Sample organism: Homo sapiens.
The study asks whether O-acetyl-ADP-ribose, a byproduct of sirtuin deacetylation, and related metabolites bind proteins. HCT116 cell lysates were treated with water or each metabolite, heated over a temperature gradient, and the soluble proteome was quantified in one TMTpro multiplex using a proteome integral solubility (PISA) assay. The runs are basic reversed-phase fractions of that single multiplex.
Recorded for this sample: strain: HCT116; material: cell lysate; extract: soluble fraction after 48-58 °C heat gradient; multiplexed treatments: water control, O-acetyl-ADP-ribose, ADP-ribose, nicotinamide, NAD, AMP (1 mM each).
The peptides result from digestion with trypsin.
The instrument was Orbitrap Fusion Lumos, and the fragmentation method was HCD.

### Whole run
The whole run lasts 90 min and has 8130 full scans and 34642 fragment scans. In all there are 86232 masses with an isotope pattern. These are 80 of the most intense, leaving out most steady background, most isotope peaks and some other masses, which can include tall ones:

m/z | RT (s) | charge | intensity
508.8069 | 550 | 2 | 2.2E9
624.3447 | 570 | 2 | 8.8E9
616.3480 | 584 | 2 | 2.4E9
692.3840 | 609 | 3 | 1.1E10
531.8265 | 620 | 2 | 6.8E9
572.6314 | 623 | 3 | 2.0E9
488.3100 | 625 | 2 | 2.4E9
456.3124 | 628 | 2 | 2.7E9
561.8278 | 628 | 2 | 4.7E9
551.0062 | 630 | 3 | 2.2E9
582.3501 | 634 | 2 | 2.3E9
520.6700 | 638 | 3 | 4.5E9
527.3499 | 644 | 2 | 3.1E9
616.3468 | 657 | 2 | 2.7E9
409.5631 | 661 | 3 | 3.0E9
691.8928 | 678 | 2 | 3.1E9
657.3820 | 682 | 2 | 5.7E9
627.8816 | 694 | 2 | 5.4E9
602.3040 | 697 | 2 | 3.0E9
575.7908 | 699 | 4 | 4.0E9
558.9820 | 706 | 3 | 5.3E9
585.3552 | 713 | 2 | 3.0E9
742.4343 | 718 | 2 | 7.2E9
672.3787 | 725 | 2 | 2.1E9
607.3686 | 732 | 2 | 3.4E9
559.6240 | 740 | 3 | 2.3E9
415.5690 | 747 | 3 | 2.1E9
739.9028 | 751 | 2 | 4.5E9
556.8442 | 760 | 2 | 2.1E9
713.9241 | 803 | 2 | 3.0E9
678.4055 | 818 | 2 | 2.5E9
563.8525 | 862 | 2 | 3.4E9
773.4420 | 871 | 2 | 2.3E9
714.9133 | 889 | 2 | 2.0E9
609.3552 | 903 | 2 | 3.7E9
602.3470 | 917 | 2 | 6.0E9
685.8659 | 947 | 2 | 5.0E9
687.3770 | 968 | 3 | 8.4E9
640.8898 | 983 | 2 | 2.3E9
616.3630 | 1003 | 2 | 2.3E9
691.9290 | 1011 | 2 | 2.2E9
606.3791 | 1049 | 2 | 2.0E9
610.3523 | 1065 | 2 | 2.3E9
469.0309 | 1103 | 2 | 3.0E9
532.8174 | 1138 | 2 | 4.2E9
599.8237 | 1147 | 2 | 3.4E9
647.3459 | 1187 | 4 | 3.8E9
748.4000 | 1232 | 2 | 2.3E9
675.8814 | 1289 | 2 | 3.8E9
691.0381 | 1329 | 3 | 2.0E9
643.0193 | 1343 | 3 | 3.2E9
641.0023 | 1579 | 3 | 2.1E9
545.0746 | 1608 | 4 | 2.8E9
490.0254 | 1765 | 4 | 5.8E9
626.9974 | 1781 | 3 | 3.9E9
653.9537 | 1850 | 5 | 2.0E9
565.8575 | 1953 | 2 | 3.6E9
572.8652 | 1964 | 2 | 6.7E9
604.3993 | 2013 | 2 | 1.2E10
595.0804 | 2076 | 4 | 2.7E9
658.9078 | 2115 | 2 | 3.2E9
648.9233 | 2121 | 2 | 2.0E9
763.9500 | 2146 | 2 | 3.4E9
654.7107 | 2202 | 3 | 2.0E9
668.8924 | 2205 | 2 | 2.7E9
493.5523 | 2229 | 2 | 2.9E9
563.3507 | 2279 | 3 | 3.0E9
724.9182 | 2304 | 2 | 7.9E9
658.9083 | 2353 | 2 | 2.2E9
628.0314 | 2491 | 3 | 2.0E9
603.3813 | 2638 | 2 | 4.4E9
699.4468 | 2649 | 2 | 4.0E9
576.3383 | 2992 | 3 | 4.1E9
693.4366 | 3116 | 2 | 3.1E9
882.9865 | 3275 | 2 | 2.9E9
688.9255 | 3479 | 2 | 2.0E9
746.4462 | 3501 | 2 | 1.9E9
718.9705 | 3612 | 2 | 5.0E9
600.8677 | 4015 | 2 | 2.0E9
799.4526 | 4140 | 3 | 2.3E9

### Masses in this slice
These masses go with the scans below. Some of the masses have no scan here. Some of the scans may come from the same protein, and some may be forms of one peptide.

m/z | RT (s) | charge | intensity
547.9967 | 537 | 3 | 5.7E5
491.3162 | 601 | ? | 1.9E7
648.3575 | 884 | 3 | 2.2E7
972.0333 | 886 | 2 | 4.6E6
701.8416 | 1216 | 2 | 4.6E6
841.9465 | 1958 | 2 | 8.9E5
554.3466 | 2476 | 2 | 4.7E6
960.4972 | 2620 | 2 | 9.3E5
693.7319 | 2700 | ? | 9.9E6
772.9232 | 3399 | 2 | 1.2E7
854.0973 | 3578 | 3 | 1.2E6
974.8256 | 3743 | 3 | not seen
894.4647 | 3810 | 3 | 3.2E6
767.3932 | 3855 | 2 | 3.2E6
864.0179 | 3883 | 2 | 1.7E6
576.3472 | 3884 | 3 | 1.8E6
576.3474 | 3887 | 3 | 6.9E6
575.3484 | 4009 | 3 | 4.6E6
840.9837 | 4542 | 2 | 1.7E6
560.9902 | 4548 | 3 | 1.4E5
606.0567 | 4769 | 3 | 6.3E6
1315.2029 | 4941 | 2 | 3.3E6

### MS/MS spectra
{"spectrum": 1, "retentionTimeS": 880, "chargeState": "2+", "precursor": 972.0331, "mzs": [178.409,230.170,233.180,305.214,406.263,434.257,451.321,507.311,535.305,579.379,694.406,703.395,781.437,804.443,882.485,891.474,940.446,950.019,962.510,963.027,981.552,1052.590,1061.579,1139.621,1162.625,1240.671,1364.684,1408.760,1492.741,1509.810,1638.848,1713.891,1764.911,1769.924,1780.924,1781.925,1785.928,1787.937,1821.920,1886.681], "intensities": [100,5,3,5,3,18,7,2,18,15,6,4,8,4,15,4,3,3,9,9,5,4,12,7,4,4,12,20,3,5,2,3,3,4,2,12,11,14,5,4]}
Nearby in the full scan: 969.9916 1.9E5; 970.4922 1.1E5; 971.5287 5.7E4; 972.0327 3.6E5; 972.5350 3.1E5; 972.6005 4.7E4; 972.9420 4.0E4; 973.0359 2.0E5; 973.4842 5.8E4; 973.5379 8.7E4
Marked peaks: {"y1": 451.321, "y2": 579.379, "y3": 694.406, "y4": 781.437, "y5": 882.485, "y6": 981.552, "y7": 1052.590, "y8": 1139.621, "y9": 1240.671, "y11": 1408.760, "y12": 1509.810, "b1": 434.257, "b2": 535.305, "b4": 703.395, "b5": 804.443, "b6": 891.474, "b7": 962.510, "b8": 1061.579, "b9": 1162.625, "b11": 1364.684, "b12": 1492.741, "a1": 406.263, "a2": 507.311, "parent-H2O++": 963.027, "cleaved tag": 305.214}
Ranking:
  (+304.21)-ETPATSAVTSDQK(+304.21)	0.99
Source protein: Protein FAM234B (FAM234B, A2RU67)

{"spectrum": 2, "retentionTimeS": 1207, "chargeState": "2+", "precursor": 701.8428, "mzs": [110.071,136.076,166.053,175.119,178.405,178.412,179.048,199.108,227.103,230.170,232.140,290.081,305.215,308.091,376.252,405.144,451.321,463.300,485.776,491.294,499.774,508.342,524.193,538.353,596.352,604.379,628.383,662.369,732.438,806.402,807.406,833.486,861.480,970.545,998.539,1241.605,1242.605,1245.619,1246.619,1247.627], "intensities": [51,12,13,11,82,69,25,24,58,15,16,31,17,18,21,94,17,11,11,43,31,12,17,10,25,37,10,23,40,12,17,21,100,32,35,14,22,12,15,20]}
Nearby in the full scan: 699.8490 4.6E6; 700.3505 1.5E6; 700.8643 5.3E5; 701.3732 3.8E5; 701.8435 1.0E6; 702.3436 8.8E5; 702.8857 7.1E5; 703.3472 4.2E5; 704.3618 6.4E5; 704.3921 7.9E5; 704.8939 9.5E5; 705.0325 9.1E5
Marked peaks: {"y1": 179.048, "y2": 308.091, "y3": 405.144, "b1": 491.294, "b2": 604.379, "b3": 732.438, "b4": 861.480, "b5": 998.539, "b5++": 499.774, "y2-H2O": 290.081, "y4-H2O": 524.193, "a1": 463.300, "a4": 833.486, "a5": 970.545, "internal-PE-CO": 199.108, "internal-PE": 227.103, "immonium H": 110.071, "cleaved tag": 305.215}
Ranking:
  (+304.21)-WIQEHPEC(+57.02)	0.99
Source protein: Glycogen debranching enzyme (AGL, P35573)

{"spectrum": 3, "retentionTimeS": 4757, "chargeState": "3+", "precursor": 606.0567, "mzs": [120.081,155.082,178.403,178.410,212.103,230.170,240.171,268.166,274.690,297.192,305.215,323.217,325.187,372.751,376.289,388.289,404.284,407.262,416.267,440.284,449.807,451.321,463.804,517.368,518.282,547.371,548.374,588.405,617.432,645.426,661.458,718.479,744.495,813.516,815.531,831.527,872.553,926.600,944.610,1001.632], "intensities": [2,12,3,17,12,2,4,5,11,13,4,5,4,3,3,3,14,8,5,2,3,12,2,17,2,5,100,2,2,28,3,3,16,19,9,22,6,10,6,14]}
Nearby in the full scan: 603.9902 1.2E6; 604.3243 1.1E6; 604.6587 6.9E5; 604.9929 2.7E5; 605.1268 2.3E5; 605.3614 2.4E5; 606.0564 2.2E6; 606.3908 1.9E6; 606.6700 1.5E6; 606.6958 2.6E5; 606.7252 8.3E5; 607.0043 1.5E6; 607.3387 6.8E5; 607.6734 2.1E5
Marked peaks: {"y1": 451.321, "y2": 548.374, "y2++": 274.690, "y3": 661.458, "y4": 718.479, "y5": 815.531, "y6": 872.553, "b1": 404.284, "b2": 517.368, "b3": 645.426, "b4": 744.495, "b5": 831.527, "b6": 944.610, "b7": 1001.632, "b5-H2O": 813.516, "b6-H2O": 926.600, "a1": 376.289, "a3": 617.432, "internal-GP": 155.082, "internal-GPG": 212.103, "internal-IGP": 268.166, "internal-IGPG": 325.187, "cleaved tag": 305.215}
Ranking:
  (+304.21)-VLQVSIGPGLPK(+304.21)	0.99
Source protein: Unconventional myosin-Ie (MYO1E, Q12965)

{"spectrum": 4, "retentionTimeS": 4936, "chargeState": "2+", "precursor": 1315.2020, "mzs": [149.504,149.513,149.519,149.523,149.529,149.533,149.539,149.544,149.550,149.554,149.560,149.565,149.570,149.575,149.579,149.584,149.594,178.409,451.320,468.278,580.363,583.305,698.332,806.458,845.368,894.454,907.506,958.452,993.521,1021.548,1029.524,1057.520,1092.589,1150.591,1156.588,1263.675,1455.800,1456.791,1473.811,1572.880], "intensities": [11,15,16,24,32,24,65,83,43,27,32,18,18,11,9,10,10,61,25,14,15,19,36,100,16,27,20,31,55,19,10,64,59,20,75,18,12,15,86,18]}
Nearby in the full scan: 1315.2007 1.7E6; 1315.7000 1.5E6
Marked peaks: {"y1": 451.320, "y2": 580.363, "y4": 806.458, "y5": 907.506, "y6": 1021.548, "y7": 1150.591, "y8": 1263.675, "y10": 1473.811, "y11": 1572.880, "b1": 468.278, "b2": 583.305, "b3": 698.332, "b4": 845.368, "b5": 958.452, "b6": 1057.520, "b7": 1156.588, "y10-H2O": 1455.800, "y10-NH3": 1456.791, "b5-CH4SO": 894.454, "b6-CH4SO": 993.521, "b7-CH4SO": 1092.589, "a6": 1029.524}
Ranking:
  (+304.21)-YDDM(+15.99)LVVPIIENTPEEK(+304.21)	0.99
Source protein: Methylthioribulose-1-phosphate dehydratase (APIP, Q96GX9)

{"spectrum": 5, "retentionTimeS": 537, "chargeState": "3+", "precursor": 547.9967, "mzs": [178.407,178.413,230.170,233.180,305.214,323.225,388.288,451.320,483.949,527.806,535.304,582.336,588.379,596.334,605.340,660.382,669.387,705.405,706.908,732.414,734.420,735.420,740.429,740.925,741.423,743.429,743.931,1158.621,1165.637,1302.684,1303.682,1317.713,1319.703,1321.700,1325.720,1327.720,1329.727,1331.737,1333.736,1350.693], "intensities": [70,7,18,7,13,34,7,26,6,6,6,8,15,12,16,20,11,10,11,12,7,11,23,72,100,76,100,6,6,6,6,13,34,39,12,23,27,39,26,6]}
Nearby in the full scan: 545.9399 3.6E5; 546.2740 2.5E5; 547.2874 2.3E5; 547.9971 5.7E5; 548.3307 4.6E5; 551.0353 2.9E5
Marked peaks: no assignments
Ranking: not identified

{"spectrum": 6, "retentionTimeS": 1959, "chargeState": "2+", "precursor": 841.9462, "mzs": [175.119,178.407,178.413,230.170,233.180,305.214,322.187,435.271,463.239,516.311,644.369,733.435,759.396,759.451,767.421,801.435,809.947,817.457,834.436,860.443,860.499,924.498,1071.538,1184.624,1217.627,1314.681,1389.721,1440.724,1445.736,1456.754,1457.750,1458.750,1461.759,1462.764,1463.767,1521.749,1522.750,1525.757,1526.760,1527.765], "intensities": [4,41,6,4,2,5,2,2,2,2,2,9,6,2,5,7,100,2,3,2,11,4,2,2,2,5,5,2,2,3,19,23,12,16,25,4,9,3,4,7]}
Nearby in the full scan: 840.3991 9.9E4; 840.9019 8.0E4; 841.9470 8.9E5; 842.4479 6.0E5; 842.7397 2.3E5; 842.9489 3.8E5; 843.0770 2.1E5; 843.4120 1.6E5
Marked peaks: {"y1": 175.119, "y2": 322.187, "y3": 435.271, "y7": 924.498, "b2": 516.311, "b3": 644.369, "b4": 759.396, "b5": 860.443, "y6-CH4SO": 759.451, "y7-CH4SO": 860.499, "y10-CH4SO": 1217.627, "b7-CH4SO": 1071.538, "b8-CH4SO": 1184.624, "parent-CH4SO++": 809.947, "cleaved tag": 305.214}
Ranking:
  (+304.21)-PNQDTM(+15.99)QILFR	0.90
Source protein: Rho GTPase-activating protein 12 (ARHGAP12, Q8IWW6)

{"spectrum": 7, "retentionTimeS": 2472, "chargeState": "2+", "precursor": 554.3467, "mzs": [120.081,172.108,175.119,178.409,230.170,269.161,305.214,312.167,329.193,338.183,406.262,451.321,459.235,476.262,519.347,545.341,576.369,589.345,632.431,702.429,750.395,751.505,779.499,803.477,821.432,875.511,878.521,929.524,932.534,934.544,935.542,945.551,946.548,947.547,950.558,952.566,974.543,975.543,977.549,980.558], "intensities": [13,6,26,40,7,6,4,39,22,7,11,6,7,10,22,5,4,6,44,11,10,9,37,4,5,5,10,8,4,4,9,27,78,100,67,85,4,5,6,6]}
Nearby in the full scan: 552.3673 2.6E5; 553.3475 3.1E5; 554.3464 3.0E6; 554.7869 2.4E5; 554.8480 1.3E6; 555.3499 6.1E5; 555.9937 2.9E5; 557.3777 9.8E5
Marked peaks: {"y1": 175.119, "y3": 329.193, "y4": 476.262, "y5": 589.345, "y6": 702.429, "b1": 406.262, "b2": 519.347, "b3": 632.431, "b4": 779.499, "y3-NH3": 312.167, "y4-NH3": 459.235, "a4": 751.505, "parent-H2O++": 545.341, "immonium F": 120.081, "cleaved tag": 305.214}
Ranking:
  (+304.21)-TLLFPGR	0.98
Source protein: Methylthioribulose-1-phosphate dehydratase (APIP, Q96GX9)

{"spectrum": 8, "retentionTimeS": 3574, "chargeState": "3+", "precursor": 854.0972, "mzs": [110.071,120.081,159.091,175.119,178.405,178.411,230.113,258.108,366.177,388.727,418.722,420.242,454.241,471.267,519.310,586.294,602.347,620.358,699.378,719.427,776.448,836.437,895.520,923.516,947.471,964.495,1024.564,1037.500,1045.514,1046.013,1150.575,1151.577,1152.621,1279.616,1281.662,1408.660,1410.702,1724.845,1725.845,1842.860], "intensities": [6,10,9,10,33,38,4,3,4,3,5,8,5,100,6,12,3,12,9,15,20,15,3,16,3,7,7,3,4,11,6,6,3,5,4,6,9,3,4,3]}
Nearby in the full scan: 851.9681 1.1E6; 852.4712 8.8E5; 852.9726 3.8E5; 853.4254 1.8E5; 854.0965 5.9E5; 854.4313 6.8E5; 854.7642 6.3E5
Marked peaks: {"y1": 175.119, "y4": 471.267, "y5": 586.294, "y6": 699.378, "y7": 836.437, "y7++": 418.722, "y8": 964.495, "y9": 1150.575, "y10": 1279.616, "y11": 1408.660, "b1": 420.242, "b2": 519.310, "b3": 620.358, "b4": 719.427, "b5": 776.448, "b6": 923.516, "b7": 1024.564, "b8": 1152.621, "b9": 1281.662, "b10": 1410.702, "b12": 1724.845, "b15++": 1045.514, "y4-NH3": 454.241, "y8-NH3": 947.471, "b3-H2O": 602.347, "a6": 895.520, "internal-TQ": 230.113, "internal-QE": 258.108, "internal-HLD": 366.177, "immonium H": 110.071, "immonium F": 120.081, "immonium W": 159.091, "y9 isotope": 1151.577, "b12 isotope": 1725.845}
Ranking:
  (+304.21)-DVTVGFTQEEWQHLDPAQR	0.99
Source protein: Zinc finger protein 37A (ZNF37A, P17032)

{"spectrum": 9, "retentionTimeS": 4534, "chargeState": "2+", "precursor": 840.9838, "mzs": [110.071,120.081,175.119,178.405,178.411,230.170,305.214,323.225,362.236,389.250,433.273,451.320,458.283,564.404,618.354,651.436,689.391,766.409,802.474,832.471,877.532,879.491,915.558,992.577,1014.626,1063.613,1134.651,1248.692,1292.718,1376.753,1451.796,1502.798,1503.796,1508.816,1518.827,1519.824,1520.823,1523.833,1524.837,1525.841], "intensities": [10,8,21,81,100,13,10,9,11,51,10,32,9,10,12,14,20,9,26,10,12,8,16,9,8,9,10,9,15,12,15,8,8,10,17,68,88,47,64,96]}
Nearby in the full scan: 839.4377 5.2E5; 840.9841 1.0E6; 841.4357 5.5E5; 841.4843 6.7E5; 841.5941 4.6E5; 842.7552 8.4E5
Marked peaks: {"y1": 175.119, "y3": 389.250, "y6": 766.409, "y7": 879.491, "y8": 992.577, "y9": 1063.613, "y10": 1134.651, "y11": 1248.692, "b1": 362.236, "b2": 433.273, "b4": 618.354, "b5": 689.391, "b6": 802.474, "b7": 915.558, "b8": 1014.626, "b10": 1292.718, "parent-NH3++": 832.471, "cleaved tag": 305.214}
Ranking:
  (+304.21)-GANAALLVYDITR	0.99
Source protein: Ras-related protein Rab-17 (RAB17, Q9H0T7)

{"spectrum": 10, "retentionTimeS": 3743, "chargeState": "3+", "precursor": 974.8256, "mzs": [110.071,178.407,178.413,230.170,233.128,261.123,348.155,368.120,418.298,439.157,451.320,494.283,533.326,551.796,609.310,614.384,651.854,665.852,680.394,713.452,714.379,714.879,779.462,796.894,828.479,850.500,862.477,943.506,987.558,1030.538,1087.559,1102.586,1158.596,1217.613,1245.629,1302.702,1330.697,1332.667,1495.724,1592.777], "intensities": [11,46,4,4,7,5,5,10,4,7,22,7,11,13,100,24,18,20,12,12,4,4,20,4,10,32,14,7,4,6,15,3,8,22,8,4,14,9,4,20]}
Marked peaks: {"y1": 451.320, "y2": 614.384, "y3": 713.452, "y4": 828.479, "y5": 943.506, "y6": 1030.538, "y7": 1087.559, "y8": 1158.596, "y9": 1245.629, "y10": 1332.667, "y11": 1495.724, "y12": 1592.777, "y12++": 796.894, "b1": 418.298, "b2": 533.326, "b3": 680.394, "b4": 779.462, "b5": 850.500, "b6": 987.558, "b6++": 494.283, "b7": 1102.586, "b7++": 551.796, "b8": 1217.613, "b8++": 609.310, "b9": 1330.697, "b9++": 665.852, "b10++": 714.379, "a9": 1302.702, "internal-PY-CO": 233.128, "internal-PY": 261.123, "internal-PYS": 348.155, "internal-HDD": 368.120, "internal-AHDD": 439.157, "immonium H": 110.071, "b10++ isotope": 714.879}
Ranking:
  (+304.21)-IDFVAHDDIPYSSAGSDDVYK(+304.21)	0.99
Source protein: Choline-phosphate cytidylyltransferase A (PCYT1A, P49585) (or a close relative)

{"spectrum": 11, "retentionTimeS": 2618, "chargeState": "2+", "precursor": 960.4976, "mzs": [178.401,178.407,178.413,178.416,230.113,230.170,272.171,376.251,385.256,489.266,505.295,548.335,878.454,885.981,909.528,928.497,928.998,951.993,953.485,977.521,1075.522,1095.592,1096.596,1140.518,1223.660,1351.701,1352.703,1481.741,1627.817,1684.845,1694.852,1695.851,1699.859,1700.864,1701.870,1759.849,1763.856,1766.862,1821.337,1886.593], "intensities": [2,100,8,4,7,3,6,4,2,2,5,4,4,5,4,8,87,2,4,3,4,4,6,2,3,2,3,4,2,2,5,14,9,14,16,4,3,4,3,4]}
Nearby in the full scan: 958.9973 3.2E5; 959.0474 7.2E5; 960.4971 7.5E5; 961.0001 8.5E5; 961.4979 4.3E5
Marked peaks: {"y2": 272.171, "y3": 385.256, "y7": 909.528, "b1": 376.251, "b2": 505.295, "y11-CH4SO": 1351.701, "b7-CH4SO": 1075.522, "parent-CH4SO++": 928.497, "y11-CH4SO isotope": 1352.703}
Ranking:
  (+304.21)-AEETM(+15.99)EQPLWIPR	0.90
Source protein: Platelet-activating factor acetylhydrolase 2, cytoplasmic (PAFAH2, Q99487)

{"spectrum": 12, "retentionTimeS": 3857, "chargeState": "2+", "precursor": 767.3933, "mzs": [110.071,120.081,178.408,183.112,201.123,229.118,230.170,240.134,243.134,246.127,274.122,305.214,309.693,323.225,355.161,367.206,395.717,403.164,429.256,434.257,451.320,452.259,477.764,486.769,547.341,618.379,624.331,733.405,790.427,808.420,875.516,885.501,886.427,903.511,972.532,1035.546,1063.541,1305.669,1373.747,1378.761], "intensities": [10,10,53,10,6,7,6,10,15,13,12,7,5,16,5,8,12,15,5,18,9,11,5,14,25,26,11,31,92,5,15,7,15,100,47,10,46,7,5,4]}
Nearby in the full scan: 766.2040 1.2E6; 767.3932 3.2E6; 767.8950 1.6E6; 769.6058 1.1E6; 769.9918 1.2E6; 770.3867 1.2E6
Marked peaks: no assignments
Ranking: none found

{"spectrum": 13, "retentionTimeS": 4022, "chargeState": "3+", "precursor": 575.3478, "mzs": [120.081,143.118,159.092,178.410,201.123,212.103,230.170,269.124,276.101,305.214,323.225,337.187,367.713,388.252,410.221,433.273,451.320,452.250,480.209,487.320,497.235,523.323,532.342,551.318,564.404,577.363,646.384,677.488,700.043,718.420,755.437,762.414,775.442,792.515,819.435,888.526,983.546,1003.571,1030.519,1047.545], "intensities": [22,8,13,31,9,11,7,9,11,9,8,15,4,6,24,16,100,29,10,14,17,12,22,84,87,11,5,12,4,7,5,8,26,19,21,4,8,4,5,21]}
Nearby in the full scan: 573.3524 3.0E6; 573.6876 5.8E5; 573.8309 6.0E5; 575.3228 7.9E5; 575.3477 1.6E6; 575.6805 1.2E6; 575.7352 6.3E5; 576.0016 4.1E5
Marked peaks: {"y1": 451.320, "y2": 564.404, "y3": 677.488, "y4": 792.515, "b1": 452.250, "b2": 551.318, "b4": 762.414, "b5": 819.435, "b7": 1047.545, "y4-NH3++": 388.252, "b2-CH4SO": 487.320, "b5-CH4SO": 755.437, "b7-CH4SO": 983.546, "b7-NH3": 1030.519, "a2": 523.323, "internal-PN": 212.103, "internal-PNG": 269.124, "internal-PNGLD": 497.235, "cleaved tag": 305.214}
Ranking:
  (+304.21)-M(+15.99)VPNGLDILK(+304.21)	0.99
Source protein: Glycogen debranching enzyme (AGL, P35573)

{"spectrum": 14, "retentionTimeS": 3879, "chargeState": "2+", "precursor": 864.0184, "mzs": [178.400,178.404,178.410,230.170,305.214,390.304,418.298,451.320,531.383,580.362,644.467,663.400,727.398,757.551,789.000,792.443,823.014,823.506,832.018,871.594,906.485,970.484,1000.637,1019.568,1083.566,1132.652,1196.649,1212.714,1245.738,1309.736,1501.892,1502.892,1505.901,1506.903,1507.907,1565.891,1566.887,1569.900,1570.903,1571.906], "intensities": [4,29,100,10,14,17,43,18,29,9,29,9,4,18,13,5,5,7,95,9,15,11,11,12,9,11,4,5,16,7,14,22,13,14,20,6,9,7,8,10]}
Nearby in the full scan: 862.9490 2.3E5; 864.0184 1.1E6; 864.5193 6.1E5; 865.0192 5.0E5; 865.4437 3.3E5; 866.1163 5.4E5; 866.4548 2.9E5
Marked peaks: {"y1": 451.320, "y2": 580.362, "y3": 727.398, "y5": 970.484, "y6": 1083.566, "y7": 1196.649, "y8": 1309.736, "b1": 418.298, "b2": 531.383, "b3": 644.467, "b4": 757.551, "b5": 871.594, "b6": 1000.637, "y3-CH4SO": 663.400, "y4-CH4SO": 792.443, "y5-CH4SO": 906.485, "y6-CH4SO": 1019.568, "y7-CH4SO": 1132.652, "y8-CH4SO": 1245.738, "b8-CH4SO": 1212.714, "a1": 390.304, "parent-CH4SO++": 832.018, "cleaved tag": 305.214}
Ranking:
  (+304.21)-ILLLNEM(+15.99)EK(+304.21)	0.99
Source protein: Glycogen debranching enzyme (AGL, P35573)

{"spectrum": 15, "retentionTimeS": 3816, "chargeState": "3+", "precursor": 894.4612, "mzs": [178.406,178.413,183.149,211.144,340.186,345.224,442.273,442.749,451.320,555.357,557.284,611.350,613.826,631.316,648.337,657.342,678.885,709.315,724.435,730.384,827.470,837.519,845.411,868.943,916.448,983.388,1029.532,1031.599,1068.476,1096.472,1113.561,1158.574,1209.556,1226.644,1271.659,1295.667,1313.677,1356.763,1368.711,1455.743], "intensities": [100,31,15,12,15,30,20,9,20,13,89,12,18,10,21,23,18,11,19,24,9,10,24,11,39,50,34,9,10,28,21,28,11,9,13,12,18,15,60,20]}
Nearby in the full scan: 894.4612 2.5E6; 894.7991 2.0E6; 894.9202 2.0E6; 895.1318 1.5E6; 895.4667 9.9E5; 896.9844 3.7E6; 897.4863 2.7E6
Marked peaks: {"y3": 345.224, "y6": 631.316, "y7": 730.384, "y8": 845.411, "y9": 916.448, "y10": 1029.532, "y11": 1158.574, "y12": 1271.659, "y13": 1368.711, "y14": 1455.743, "b1": 442.273, "b2": 555.357, "b5": 827.470, "b6++": 442.749, "b9": 1113.561, "b9++": 557.284, "b10": 1226.644, "b10++": 613.826, "b11": 1313.677, "b11++": 657.342, "b11-H2O": 1295.667, "b11-H2O++": 648.337, "internal-PL-CO": 183.149, "internal-PL": 211.144, "internal-PLE": 340.186}
Ranking:
  (+304.21)-HLGSQGGGDLSPLELADVNGDGLR	0.90
Source protein: Protein FAM234B (FAM234B, A2RU67)
Looks chimeric with: (+304.21)-C(+57.02)EDC(+57.02)GGLLSEGDNQGC(+57.02)YPLDGHILC(+57.02)K(+304.21)/4 at m/z 894.67, with y1 451.320, y2 611.350, b3 709.315, y3 724.435, y4 837.519, b6 983.388, y6 1031.599, b7 1096.472, b8 1209.556, y9 1356.763

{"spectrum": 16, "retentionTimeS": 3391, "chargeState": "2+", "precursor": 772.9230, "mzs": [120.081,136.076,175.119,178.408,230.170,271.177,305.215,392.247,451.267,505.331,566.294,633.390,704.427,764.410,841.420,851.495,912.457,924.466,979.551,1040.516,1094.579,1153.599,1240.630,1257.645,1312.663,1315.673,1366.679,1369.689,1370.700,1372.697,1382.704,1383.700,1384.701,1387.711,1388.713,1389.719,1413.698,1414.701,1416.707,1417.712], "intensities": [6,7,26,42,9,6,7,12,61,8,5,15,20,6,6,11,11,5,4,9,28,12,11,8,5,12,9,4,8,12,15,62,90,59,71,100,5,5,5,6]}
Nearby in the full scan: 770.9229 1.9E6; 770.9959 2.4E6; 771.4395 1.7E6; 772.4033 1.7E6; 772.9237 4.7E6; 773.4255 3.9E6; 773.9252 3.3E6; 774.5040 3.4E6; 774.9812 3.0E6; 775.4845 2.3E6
Marked peaks: {"y1": 175.119, "y3": 451.267, "y4": 566.294, "y6": 841.420, "y7": 912.457, "y8": 1040.516, "y9": 1153.599, "b1": 392.247, "b2": 505.331, "b3": 633.390, "b4": 704.427, "b5": 851.495, "b6": 979.551, "b7": 1094.579, "b8": 1257.645, "y2-NH3": 271.177, "parent-NH3++": 764.410, "immonium F": 120.081, "immonium Y": 136.076, "cleaved tag": 305.215}
Ranking:
  (+304.21)-SLQAFQDYIR	0.99
Source protein: Antiviral innate immune response receptor RIG-I (RIGI, O95786)

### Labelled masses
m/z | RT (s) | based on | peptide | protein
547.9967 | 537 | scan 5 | unknown | -
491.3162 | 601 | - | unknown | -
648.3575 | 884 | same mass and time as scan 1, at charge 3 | (+304.21)-ETPATSAVTSDQK(+304.21) | FAM234B
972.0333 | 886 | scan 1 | (+304.21)-ETPATSAVTSDQK(+304.21) | FAM234B
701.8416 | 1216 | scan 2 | (+304.21)-WIQEHPEC(+57.02) | AGL
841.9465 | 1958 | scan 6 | (+304.21)-PNQDTM(+15.99)QILFR | ARHGAP12
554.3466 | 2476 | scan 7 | (+304.21)-TLLFPGR | APIP
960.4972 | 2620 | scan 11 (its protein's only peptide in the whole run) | (+304.21)-AEETM(+15.99)EQPLWIPR | PAFAH2 (rests on one peptide)
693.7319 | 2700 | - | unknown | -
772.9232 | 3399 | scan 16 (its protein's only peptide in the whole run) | (+304.21)-SLQAFQDYIR | RIGI (rests on one peptide)
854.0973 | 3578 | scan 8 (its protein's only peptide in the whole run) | (+304.21)-DVTVGFTQEEWQHLDPAQR | ZNF37A (rests on one peptide)
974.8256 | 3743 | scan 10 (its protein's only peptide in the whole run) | (+304.21)-IDFVAHDDIPYSSAGSDDVYK(+304.21) | PCYT1A (or a close relative) (rests on one peptide)
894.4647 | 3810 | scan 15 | (+304.21)-HLGSQGGGDLSPLELADVNGDGLR | FAM234B
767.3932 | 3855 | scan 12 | unknown | -
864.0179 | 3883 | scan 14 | (+304.21)-ILLLNEM(+15.99)EK(+304.21) | AGL
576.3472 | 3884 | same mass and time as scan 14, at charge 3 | (+304.21)-ILLLNEM(+15.99)EK(+304.21) | AGL
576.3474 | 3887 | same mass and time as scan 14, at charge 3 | (+304.21)-ILLLNEM(+15.99)EK(+304.21) | AGL
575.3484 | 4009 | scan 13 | (+304.21)-M(+15.99)VPNGLDILK(+304.21) | AGL
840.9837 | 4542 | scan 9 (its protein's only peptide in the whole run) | (+304.21)-GANAALLVYDITR | RAB17 (rests on one peptide)
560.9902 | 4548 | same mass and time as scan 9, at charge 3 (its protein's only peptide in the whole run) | (+304.21)-GANAALLVYDITR | RAB17 (rests on one peptide)
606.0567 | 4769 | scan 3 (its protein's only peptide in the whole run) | (+304.21)-VLQVSIGPGLPK(+304.21) | MYO1E (rests on one peptide)
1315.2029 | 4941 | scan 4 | (+304.21)-YDDM(+15.99)LVVPIIENTPEEK(+304.21) | APIP

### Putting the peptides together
- Scans 1 and 15: 2 peptides of Protein FAM234B (FAM234B, A2RU67). These scans cover residues 139-162 and 479-491 of its 622 residues.
- Scans 2, 13 and 14: 3 peptides of Glycogen debranching enzyme (AGL, P35573). These scans cover residues 9-17, 227-234 and 1167-1176 of its 1532 residues.
- Scans 4 and 7: 2 peptides of Methylthioribulose-1-phosphate dehydratase (APIP, Q96GX9). These scans cover residues 125-131 and 155-171 of its 242 residues.